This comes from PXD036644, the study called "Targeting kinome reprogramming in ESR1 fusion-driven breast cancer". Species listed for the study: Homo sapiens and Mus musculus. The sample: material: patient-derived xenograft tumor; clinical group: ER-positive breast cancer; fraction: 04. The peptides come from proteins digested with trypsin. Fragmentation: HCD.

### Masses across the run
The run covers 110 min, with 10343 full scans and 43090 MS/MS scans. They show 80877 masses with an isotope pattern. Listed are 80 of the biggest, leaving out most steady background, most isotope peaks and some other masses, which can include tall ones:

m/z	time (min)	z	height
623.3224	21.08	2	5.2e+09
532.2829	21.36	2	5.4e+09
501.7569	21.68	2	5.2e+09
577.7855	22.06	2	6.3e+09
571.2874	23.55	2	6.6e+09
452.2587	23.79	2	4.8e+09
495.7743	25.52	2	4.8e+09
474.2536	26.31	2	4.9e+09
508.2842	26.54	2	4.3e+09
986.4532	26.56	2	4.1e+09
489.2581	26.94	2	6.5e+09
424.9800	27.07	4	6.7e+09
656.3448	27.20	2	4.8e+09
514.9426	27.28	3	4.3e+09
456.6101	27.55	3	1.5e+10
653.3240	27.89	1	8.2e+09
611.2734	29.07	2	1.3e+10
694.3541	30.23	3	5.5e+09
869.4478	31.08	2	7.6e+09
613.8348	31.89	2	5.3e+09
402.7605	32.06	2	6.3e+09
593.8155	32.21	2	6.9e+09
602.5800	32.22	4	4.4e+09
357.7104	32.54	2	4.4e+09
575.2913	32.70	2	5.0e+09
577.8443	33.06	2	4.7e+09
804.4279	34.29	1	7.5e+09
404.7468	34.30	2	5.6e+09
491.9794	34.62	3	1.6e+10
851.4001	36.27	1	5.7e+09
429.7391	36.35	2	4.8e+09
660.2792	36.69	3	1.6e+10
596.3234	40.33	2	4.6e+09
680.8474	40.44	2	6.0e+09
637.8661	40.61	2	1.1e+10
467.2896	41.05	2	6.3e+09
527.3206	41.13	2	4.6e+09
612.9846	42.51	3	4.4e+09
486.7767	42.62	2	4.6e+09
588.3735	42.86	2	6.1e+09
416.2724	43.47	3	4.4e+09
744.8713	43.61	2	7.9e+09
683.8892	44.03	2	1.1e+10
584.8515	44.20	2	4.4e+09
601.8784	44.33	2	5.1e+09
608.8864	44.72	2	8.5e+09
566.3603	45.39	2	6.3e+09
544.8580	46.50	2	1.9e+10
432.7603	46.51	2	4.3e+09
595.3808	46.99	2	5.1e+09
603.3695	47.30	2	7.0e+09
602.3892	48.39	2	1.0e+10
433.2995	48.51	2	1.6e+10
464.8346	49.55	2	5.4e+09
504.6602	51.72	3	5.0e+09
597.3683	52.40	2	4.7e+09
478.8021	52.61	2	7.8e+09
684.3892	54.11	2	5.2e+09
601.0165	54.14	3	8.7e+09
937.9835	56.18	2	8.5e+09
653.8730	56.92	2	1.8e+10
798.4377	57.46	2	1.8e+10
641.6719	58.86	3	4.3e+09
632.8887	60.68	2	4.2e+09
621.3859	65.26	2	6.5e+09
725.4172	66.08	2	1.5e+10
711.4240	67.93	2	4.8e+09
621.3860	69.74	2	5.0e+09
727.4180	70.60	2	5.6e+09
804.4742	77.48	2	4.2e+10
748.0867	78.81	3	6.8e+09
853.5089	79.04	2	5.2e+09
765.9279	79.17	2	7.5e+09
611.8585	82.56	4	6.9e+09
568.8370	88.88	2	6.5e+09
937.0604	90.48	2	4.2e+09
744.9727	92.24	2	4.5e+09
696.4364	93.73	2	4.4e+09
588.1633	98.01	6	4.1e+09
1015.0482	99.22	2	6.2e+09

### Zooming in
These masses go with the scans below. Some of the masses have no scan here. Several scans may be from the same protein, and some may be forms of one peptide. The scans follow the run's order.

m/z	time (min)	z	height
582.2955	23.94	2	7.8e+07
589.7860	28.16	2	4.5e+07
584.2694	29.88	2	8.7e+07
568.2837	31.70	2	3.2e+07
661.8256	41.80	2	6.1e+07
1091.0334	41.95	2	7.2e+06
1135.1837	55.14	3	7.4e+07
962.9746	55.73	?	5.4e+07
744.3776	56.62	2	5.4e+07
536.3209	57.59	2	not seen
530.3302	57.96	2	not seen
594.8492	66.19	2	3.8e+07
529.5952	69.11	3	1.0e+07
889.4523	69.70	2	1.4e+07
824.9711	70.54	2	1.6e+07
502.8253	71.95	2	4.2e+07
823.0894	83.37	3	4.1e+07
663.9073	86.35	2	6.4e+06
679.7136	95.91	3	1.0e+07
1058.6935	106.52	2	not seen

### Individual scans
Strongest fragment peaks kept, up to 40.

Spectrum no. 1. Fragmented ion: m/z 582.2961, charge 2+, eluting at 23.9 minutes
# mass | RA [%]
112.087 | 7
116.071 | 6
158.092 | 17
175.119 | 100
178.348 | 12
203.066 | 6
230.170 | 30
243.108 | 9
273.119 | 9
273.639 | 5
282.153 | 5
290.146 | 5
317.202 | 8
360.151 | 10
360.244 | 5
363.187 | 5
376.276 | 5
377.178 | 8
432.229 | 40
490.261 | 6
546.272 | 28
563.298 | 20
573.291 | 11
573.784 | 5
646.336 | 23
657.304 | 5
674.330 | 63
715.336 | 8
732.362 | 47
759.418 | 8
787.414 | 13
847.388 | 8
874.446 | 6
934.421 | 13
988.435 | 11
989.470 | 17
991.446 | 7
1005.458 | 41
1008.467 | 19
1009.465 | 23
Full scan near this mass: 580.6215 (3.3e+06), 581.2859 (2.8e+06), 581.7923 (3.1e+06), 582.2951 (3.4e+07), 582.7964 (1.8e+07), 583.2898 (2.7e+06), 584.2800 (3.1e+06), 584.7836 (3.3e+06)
Peak assignments: 175.119 is y1 | 290.146 is y2 | 377.178 is y3 | 490.261 is y4 | 732.362 is y6 | 847.388 is y7 | 317.202 is b1 | 432.229 is b2 | 546.272 is b3 | 674.330 is b4 | 787.414 is b5 | 874.446 is b6 | 989.470 is b7 | 158.092 is y1-NH3 | 273.119 is y2-NH3 | 360.151 is y3-NH3 | 715.336 is y6-NH3 | 657.304 is b4-NH3 | 646.336 is a4 | 759.418 is a5 | 573.291 is precursor-H2O++ | 573.784 is precursor-NH3++ | 203.066 is int SD | 243.108 is int NQ | 112.087 is Imm-R-NH3 | 230.170 is tag ion
Rank 1: [TMT6plex]-SDNQISDR [secure, 99%]
Source protein: Cytospin-A (SPECC1L, Q69YQ0, Homo sapiens)

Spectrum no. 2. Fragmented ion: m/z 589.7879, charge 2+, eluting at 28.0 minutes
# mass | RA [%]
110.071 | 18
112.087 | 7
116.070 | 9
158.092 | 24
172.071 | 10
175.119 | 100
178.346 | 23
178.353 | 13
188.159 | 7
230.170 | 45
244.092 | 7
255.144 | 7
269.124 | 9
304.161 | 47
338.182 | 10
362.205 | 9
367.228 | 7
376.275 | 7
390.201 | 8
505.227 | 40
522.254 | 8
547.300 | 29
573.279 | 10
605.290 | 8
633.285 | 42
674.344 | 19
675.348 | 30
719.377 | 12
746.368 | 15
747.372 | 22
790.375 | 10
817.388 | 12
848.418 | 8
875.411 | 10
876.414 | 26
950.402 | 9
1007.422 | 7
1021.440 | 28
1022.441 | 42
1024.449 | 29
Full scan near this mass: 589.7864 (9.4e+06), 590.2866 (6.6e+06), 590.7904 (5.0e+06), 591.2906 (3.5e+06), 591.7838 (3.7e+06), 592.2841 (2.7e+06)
Peak assignments: 175.119 is y1 | 304.161 is y2 | 674.344 is y5 | 390.201 is b1 | 505.227 is b2 | 633.285 is b3 | 746.368 is b4 | 875.411 is b5 | 158.092 is y1-NH3 | 362.205 is a1 | 605.290 is a3 | 244.092 is int DQ | 112.087 is Imm-R-NH3 | 230.170 is tag ion
Rank 1: [TMT6plex]-C[Carbamidomethyl]DQLEER [secure, 99%]
Source protein: LINE-1 retrotransposable element ORF1 protein (L1RE1, Q9UN81, Homo sapiens)

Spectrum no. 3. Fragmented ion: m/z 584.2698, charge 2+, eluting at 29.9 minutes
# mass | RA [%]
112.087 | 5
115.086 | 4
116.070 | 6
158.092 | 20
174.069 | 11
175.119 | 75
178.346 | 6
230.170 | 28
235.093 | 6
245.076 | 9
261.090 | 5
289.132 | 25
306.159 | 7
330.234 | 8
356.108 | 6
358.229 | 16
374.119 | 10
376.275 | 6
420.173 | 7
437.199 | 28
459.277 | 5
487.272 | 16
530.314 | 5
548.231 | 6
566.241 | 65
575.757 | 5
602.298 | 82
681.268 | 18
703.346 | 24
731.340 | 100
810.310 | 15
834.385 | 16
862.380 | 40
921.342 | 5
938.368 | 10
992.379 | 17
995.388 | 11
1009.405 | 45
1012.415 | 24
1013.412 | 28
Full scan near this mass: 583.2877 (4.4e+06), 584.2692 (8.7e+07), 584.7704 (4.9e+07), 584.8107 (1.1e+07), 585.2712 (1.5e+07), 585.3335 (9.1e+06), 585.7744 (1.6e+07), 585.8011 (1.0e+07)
Peak assignments: 175.119 is y1 | 306.159 is y2 | 437.199 is y3 | 566.241 is y4 | 681.268 is y5 | 810.310 is y6 | 358.229 is b1 | 487.272 is b2 | 602.298 is b3 | 731.340 is b4 | 862.380 is b5 | 158.092 is y1-NH3 | 289.132 is y2-NH3 | 420.173 is y3-NH3 | 548.231 is y4-H2O | 330.234 is a1 | 459.277 is a2 | 703.346 is a4 | 834.385 is a5 | 575.757 is precursor-NH3++ | 245.076 is int ED | 261.090 is int EM | 356.108 is int EDE-H2O | 374.119 is int EDE | 112.087 is Imm-R-NH3 | 230.170 is tag ion
Rank 1: [TMT6plex]-QEDEMMR [secure, 99%]
Source protein: Actin-related protein 2/3 complex subunit 3 (Arpc3, Q9JM76, Mus musculus)

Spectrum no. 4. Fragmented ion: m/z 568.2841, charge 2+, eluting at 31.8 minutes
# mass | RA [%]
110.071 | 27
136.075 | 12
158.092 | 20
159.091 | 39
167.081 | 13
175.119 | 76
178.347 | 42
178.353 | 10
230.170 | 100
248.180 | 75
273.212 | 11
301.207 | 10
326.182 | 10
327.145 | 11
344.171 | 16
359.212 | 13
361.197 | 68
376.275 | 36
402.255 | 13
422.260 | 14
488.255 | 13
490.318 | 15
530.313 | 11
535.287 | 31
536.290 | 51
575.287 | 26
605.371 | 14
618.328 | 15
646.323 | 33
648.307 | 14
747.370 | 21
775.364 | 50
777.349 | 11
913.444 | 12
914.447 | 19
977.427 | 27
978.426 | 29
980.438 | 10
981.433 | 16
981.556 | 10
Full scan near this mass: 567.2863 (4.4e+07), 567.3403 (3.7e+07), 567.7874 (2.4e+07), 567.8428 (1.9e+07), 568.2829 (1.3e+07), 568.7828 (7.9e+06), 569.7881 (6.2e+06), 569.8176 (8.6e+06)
Peak assignments: 175.119 is y1 | 361.197 is y2 | 648.307 is y5 | 777.349 is y6 | 359.212 is b1 | 488.255 is b2 | 575.287 is b3 | 646.323 is b4 | 775.364 is b5 | 158.092 is y1-NH3 | 344.171 is y2-NH3 | 618.328 is a4 | 747.370 is a5 | 159.091 is Imm-W | 230.170 is tag ion
Rank 1: [TMT6plex]-EESAEWR [secure, 99%]
Source protein: Cytospin-A (SPECC1L, Q69YQ0, Homo sapiens)

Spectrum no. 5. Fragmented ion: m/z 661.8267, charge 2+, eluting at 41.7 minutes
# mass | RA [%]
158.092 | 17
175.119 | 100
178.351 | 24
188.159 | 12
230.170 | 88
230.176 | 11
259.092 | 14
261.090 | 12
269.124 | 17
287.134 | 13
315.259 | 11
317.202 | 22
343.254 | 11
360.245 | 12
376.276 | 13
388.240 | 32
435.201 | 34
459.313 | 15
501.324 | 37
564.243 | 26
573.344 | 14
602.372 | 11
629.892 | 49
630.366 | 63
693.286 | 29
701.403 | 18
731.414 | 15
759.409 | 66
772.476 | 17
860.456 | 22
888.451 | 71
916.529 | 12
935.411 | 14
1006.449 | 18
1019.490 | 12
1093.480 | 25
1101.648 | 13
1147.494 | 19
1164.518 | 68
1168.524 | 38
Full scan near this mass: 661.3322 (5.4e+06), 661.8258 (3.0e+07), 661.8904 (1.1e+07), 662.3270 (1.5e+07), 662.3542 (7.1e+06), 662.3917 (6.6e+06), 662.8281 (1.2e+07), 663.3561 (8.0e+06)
Peak assignments: 175.119 is y1 | 435.201 is y3 | 564.243 is y4 | 693.286 is y5 | 935.411 is y7 | 1006.449 is y8 | 317.202 is b1 | 388.240 is b2 | 501.324 is b3 | 630.366 is b4 | 759.409 is b5 | 888.451 is b6 | 1019.490 is b7 | 158.092 is y1-NH3 | 287.134 is y2-NH3 | 360.245 is a2 | 602.372 is a4 | 731.414 is a5 | 860.456 is a6 | 259.092 is int EE | 261.090 is int EM | 230.170 is tag ion
Rank 1: [TMT6plex]-SALEEEMER [secure, 99%]
Source protein: Heme oxygenase 2 (HMOX2, P30519, Homo sapiens)

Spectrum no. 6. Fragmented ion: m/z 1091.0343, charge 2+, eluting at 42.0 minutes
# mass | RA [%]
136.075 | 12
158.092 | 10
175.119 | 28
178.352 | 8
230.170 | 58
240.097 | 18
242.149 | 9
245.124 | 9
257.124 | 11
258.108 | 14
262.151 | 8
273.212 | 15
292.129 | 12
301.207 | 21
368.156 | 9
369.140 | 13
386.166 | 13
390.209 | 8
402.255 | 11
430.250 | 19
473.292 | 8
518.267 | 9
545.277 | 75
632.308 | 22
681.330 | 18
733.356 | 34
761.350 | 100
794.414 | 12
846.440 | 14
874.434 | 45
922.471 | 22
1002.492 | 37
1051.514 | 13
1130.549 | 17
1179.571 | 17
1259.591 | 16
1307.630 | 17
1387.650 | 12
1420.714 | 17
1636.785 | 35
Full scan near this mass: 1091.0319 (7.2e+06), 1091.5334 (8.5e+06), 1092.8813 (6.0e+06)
Peak assignments: 175.119 is y1 | 262.151 is y2 | 390.209 is y3 | 518.267 is y4 | 681.330 is y5 | 794.414 is y6 | 922.471 is y7 | 1051.514 is y8 | 1179.571 is y9 | 1307.630 is y10 | 1420.714 is y11 | 1636.785 is y13 | 301.207 is b1 | 430.250 is b2 | 545.277 is b3 | 632.308 is b4 | 761.350 is b5 | 874.434 is b6 | 1002.492 is b7 | 1130.549 is b8 | 1259.591 is b9 | 1387.650 is b10 | 158.092 is y1-NH3 | 245.124 is y2-NH3 | 273.212 is a1 | 402.255 is a2 | 733.356 is a5 | 846.440 is a6 | 240.097 is int QE-H2O | 242.149 is int IQ | 257.124 is int QQ | 258.108 is int QE | 292.129 is int YQ | 368.156 is int QQE-H2O | 386.166 is int QQE | 136.075 is Imm-Y | 230.170 is tag ion
Rank 1: [TMT6plex]-AEDSEIQQEQIYQQSR [secure, 99%]
Source protein: UPF0449 protein C19orf25 homolog (Q9D7E4, Mus musculus)

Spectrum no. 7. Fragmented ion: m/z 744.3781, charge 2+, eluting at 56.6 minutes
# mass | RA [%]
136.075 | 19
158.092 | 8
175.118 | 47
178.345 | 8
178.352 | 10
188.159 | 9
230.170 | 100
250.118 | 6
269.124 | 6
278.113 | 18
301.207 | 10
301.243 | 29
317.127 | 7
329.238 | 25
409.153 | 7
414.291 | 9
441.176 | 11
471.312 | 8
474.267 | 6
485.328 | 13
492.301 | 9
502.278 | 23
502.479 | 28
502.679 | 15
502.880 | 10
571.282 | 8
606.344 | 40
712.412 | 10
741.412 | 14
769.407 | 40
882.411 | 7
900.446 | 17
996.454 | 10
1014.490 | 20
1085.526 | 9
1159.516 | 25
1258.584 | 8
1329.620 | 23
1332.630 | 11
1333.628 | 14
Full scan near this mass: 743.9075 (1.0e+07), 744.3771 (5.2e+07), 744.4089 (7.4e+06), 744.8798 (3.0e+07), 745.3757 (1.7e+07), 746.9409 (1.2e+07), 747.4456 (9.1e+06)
Peak assignments: 175.118 is y1 | 474.267 is y4 | 882.411 is y7 | 996.454 is y8 | 1159.516 is y9 | 329.238 is b1 | 492.301 is b2 | 606.344 is b3 | 769.407 is b4 | 900.446 is b5 | 1014.490 is b6 | 1085.526 is b7 | 158.092 is y1-NH3 | 571.282 is y5-NH3 | 301.243 is a1 | 741.412 is a4 | 250.118 is int YN-CO | 278.113 is int YN | 317.127 is int MNA | 409.153 is int NYM | 441.176 is int YNY | 136.075 is Imm-Y | 230.170 is tag ion
Rank 1: [TMT6plex]-VYNYMNAVER [secure, 99%]
Source protein: Cytospin-A (SPECC1L, Q69YQ0, Homo sapiens)

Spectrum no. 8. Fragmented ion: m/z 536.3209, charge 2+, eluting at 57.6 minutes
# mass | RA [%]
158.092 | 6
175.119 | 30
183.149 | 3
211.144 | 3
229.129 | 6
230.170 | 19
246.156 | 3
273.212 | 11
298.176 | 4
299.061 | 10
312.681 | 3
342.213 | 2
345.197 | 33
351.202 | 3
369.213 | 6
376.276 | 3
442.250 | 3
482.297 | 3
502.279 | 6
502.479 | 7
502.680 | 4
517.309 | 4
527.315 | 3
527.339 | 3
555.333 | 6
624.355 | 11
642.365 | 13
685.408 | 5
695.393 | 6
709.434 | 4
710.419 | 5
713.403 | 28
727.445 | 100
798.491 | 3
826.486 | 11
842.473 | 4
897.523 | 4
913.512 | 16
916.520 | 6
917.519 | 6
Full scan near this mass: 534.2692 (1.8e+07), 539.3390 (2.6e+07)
Peak assignments: 175.119 is y1 | 246.156 is y2 | 517.309 is y5 | 727.445 is y7 | 345.197 is b1 | 442.250 is b2 | 555.333 is b3 | 642.365 is b4 | 713.403 is b5 | 826.486 is b6 | 897.523 is b7 | 158.092 is y1-NH3 | 229.129 is y2-NH3 | 342.213 is y3-NH3 | 709.434 is y7-H2O | 710.419 is y7-NH3 | 624.355 is b4-H2O | 695.393 is b5-H2O | 527.339 is a3 | 685.408 is a5 | 798.491 is a6 | 527.315 is precursor-H2O++ | 183.149 is int PL-CO | 211.144 is int PL | 298.176 is int PLS | 369.213 is int PLSA | 482.297 is int PLSAL | 230.170 is tag ion
Rank 1: [TMT6plex]-DPLSALAR [secure, 99%]
Source protein: Cytospin-A (SPECC1L, Q69YQ0, Homo sapiens)

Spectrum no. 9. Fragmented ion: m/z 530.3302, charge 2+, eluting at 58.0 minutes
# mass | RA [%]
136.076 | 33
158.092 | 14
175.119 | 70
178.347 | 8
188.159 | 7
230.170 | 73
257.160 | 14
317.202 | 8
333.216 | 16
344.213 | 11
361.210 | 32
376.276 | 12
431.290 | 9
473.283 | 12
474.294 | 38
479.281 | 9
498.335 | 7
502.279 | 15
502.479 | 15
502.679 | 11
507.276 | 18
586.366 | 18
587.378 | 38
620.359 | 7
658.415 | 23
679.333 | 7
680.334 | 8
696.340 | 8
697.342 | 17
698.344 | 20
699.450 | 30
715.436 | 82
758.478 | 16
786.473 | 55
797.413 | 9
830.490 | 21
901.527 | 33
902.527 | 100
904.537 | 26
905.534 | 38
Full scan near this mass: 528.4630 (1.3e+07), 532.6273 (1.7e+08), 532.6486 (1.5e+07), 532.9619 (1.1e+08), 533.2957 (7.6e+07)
Peak assignments: 175.119 is y1 | 473.283 is y5 | 586.366 is y6 | 699.450 is y7 | 361.210 is b1 | 474.294 is b2 | 587.378 is b3 | 658.415 is b4 | 715.436 is b5 | 786.473 is b6 | 158.092 is y1-NH3 | 257.160 is y2-NH3 | 333.216 is a1 | 758.478 is a6 | 230.170 is tag ion
Rank 1: [TMT6plex]-MLLAGAVR [secure, 99%]
Source protein: Phosphatidylinositol-3-phosphate phosphatase MTMR1 (MTMR1, Q13613, Homo sapiens)

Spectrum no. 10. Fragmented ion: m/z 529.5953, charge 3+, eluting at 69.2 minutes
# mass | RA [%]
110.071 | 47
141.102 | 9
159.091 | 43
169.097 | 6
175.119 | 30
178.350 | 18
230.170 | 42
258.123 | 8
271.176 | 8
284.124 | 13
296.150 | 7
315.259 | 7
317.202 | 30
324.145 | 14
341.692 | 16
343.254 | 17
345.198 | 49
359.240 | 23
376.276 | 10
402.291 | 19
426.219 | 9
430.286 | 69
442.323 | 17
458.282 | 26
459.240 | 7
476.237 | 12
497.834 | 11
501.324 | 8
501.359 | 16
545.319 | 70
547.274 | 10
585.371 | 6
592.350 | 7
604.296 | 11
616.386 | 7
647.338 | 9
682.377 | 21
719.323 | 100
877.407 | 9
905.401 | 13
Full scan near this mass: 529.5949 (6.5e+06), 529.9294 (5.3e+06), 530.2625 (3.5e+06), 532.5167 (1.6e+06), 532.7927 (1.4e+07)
Peak assignments: 175.119 is y1 | 359.240 is y3 | 545.319 is y4 | 682.377 is y5 | 341.692 is y5++ | 345.198 is b1 | 476.237 is b2 | 547.274 is b3 | 604.296 is b4 | 719.323 is b5 | 905.401 is b6 | 271.176 is y2-NH3 | 426.219 is y6-NH3++ | 317.202 is a1 | 877.407 is a6 | 258.123 is int WA | 296.150 is int WH-CO | 324.145 is int WH | 110.071 is Imm-H | 159.091 is Imm-W | 230.170 is tag ion
Rank 1: [TMT6plex]-DMAGDWHWALR [secure, 99%]
Source protein: Protein spinster homolog 1 (SPNS1, Q9H2V7, Homo sapiens)

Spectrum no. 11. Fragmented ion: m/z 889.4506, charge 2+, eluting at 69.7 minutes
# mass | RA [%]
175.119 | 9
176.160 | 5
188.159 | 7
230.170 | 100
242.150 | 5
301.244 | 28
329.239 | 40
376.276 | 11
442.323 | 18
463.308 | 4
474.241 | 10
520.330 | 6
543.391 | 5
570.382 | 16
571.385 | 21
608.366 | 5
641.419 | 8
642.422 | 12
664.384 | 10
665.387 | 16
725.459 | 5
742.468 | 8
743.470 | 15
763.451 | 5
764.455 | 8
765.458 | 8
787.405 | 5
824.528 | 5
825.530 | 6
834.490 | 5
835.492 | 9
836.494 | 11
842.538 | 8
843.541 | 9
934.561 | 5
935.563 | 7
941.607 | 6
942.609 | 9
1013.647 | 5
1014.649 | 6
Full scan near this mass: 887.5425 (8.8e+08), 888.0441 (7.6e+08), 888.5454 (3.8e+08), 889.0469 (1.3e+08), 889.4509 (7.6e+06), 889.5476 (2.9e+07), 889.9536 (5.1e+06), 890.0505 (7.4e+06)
Peak assignments: 175.119 is y1 | 474.241 is b2 | 787.405 is b5 | 230.170 is tag ion
Rank 1: [TMT6plex]-EDLAEATESLESVR [uncertain, 60%]; or something else [uncertain, 40%]
Source protein: Calcium uniporter regulatory subunit MCUb, mitochondrial (Mcub, Q810S1, Mus musculus), if the peptide is right

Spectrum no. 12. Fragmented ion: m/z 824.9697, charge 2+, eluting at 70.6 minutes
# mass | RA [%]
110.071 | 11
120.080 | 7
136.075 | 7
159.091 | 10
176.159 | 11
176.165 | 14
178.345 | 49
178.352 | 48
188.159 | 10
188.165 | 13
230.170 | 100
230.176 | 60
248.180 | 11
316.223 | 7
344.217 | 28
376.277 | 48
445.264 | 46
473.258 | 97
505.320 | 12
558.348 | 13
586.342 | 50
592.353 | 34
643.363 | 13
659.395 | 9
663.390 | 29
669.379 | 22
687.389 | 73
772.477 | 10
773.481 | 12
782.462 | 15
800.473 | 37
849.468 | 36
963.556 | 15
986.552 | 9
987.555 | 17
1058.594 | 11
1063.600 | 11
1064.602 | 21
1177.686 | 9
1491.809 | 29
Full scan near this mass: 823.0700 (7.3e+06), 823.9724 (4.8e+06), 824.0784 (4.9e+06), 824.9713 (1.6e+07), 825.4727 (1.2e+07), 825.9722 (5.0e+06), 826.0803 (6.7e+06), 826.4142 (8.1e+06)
Peak assignments: 376.277 is y1 | 505.320 is y2 | 592.353 is y3 | 663.390 is y4 | 849.468 is y5 | 1063.600 is y7 | 344.217 is b1 | 473.258 is b2 | 586.342 is b3 | 687.389 is b4 | 800.473 is b5 | 986.552 is b6 | 669.379 is b4-H2O | 782.462 is b5-H2O | 445.264 is a2 | 558.348 is a3 | 659.395 is a4 | 772.477 is a5 | 159.091 is Imm-W | 230.170 is tag ion
Rank 1: [TMT6plex]-NEITIWASEK[TMT6plex] [secure, 99%]
Source protein: Lysophospholipase D GDPD3 (GDPD3, Q7L5L3, Homo sapiens)

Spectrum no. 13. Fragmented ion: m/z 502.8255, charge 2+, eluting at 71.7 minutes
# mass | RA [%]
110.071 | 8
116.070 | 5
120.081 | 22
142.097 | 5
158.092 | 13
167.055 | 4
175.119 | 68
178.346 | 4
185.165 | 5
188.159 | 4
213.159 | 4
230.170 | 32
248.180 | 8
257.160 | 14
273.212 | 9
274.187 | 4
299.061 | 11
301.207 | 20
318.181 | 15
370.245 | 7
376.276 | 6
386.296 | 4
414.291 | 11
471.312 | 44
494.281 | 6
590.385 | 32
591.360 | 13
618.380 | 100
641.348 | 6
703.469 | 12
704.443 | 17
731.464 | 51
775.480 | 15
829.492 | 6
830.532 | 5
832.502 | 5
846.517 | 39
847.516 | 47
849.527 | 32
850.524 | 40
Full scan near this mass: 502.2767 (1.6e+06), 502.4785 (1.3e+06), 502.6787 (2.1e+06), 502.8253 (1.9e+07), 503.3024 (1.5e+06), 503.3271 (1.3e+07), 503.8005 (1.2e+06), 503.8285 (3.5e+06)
Peak assignments: 175.119 is y1 | 274.187 is y2 | 591.360 is y5 | 704.443 is y6 | 301.207 is b1 | 414.291 is b2 | 471.312 is b3 | 618.380 is b4 | 731.464 is b5 | 830.532 is b6 | 158.092 is y1-NH3 | 257.160 is y2-NH3 | 370.245 is y3-NH3 | 273.212 is a1 | 386.296 is a2 | 590.385 is a4 | 703.469 is a5 | 185.165 is int LV-CO | 213.159 is int LV | 318.181 is int LGF | 120.081 is Imm-F | 230.170 is tag ion
Rank 1: [TMT6plex]-ALGFLVR [secure, 99%]
Source protein: Ral GTPase-activating protein subunit beta (RALGAPB, Q86X10, Homo sapiens)

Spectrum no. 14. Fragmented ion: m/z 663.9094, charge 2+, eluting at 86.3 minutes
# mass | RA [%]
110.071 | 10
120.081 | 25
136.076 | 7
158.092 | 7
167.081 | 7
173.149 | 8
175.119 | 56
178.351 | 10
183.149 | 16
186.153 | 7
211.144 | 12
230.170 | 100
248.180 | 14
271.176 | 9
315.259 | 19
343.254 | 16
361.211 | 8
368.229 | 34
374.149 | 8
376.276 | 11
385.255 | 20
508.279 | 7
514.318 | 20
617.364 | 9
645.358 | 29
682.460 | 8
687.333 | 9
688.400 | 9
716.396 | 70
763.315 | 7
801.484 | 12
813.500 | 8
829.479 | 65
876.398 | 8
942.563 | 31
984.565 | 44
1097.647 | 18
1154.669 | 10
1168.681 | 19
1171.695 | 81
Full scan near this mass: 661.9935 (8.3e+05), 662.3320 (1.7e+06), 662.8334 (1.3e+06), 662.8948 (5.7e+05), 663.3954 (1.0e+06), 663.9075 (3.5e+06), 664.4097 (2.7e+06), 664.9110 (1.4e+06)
Peak assignments: 175.119 is y1 | 385.255 is y3 | 682.460 is y6 | 813.500 is y7 | 984.565 is y9 | 343.254 is b1 | 514.318 is b3 | 645.358 is b4 | 716.396 is b5 | 829.479 is b6 | 942.563 is b7 | 158.092 is y1-NH3 | 271.176 is y2-NH3 | 368.229 is y3-NH3 | 315.259 is a1 | 617.364 is a4 | 688.400 is a5 | 801.484 is a6 | 183.149 is int LP-CO | 211.144 is int LP | 374.149 is int GNMA | 230.170 is tag ion
Rank 1: [TMT6plex]-IGNMALLPLR [uncertain, 50%]; or [TMT6plex]-IGNMALLPIR [uncertain, 50%]
The sequence fits with Ile and with Leu.
Source protein: Actin-related protein 2/3 complex subunit 3 (Arpc3, Q9JM76, Mus musculus)

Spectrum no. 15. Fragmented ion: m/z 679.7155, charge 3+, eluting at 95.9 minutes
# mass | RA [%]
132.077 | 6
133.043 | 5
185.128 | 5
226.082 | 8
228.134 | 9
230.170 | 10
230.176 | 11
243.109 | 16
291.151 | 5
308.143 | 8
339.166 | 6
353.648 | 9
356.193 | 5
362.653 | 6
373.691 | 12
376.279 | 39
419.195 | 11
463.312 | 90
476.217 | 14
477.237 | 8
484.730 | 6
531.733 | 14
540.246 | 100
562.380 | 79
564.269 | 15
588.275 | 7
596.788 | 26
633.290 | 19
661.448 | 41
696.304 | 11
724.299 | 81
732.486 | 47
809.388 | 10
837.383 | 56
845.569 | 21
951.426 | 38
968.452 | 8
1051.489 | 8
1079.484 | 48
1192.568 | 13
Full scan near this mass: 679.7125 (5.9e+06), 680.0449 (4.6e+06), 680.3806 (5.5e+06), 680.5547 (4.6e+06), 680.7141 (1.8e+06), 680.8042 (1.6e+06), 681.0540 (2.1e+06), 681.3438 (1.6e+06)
Peak assignments: 376.279 is y1 | 463.312 is y2 | 562.380 is y3 | 661.448 is y4 | 732.486 is y5 | 845.569 is y6 | 477.237 is b2 | 564.269 is b3 | 724.299 is b4 | 837.383 is b5 | 951.426 is b6 | 1079.484 is b7 | 1192.568 is b8 | 696.304 is a4 | 809.388 is a5 | 1051.489 is a7 | 185.128 is int LA | 228.134 is int LN | 243.109 is int NQ | 356.193 is int LNQ | 133.043 is Imm-C(cam) | 230.170 is tag ion
Rank 1: [TMT6plex]-SC[Carbamidomethyl]SC[Carbamidomethyl]LNQLLAVVSK[TMT6plex] [probable, 90%]
Source protein: Lysophospholipase D GDPD3 (GDPD3, Q7L5L3, Homo sapiens)

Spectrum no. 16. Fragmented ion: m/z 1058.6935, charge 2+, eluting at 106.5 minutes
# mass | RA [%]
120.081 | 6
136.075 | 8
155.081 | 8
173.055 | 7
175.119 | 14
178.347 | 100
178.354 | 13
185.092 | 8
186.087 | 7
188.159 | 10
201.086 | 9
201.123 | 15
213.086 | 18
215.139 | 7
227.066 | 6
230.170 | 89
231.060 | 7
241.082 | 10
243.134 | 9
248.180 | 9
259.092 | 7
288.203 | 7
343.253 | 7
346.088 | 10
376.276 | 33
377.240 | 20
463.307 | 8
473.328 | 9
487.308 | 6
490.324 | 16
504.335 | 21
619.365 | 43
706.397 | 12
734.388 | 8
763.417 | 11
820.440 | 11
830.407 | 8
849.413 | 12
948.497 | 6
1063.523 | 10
Peak assignments: -
Rank 1: unknown

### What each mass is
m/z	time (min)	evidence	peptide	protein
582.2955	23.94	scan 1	[TMT6plex]-SDNQISDR	SPECC1L
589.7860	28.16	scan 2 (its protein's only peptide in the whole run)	[TMT6plex]-C[Carbamidomethyl]DQLEER	L1RE1 (rests on one peptide)
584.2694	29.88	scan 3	[TMT6plex]-QEDEMMR	Arpc3
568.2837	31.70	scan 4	[TMT6plex]-EESAEWR	SPECC1L
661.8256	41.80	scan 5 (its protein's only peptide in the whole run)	[TMT6plex]-SALEEEMER	HMOX2 (rests on one peptide)
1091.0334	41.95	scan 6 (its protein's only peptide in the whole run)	[TMT6plex]-AEDSEIQQEQIYQQSR	UPF0449 protein C19orf25 homolog (Q9D7E4) (rests on one peptide)
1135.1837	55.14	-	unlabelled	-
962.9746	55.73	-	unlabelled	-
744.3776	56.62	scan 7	[TMT6plex]-VYNYMNAVER	SPECC1L
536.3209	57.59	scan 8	[TMT6plex]-DPLSALAR	SPECC1L
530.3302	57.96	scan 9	[TMT6plex]-MLLAGAVR	MTMR1
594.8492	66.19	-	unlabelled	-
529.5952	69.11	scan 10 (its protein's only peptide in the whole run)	[TMT6plex]-DMAGDWHWALR	SPNS1 (rests on one peptide)
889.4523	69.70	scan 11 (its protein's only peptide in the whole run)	[TMT6plex]-EDLAEATESLESVR (uncertain)	Mcub, if the peptide is right (rests on one peptide)
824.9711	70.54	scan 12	[TMT6plex]-NEITIWASEK[TMT6plex]	GDPD3
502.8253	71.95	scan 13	[TMT6plex]-ALGFLVR	RALGAPB
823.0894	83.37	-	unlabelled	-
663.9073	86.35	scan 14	[TMT6plex]-IGNMALLPLR (I or L uncertain)	Arpc3
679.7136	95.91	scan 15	[TMT6plex]-SC[Carbamidomethyl]SC[Carbamidomethyl]LNQLLAVVSK[TMT6plex]	GDPD3
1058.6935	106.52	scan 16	unlabelled	-

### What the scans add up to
- Scans 1, 4, 7 and 8: 4 peptides of Cytospin-A (SPECC1L, Q69YQ0, Homo sapiens). These scans cover residues 171-178, 741-747, 807-816 and 1000-1007 of its 1117 residues.
- Scans 3 and 14: 2 peptides of Actin-related protein 2/3 complex subunit 3 (Arpc3, Q9JM76, Mus musculus). These scans cover residues 16-25 and 124-130 of its 178 residues.
- Scans 12 and 15: 2 peptides of Lysophospholipase D GDPD3 (GDPD3, Q7L5L3, Homo sapiens). These scans cover residues 172-181 and 242-255 of its 318 residues.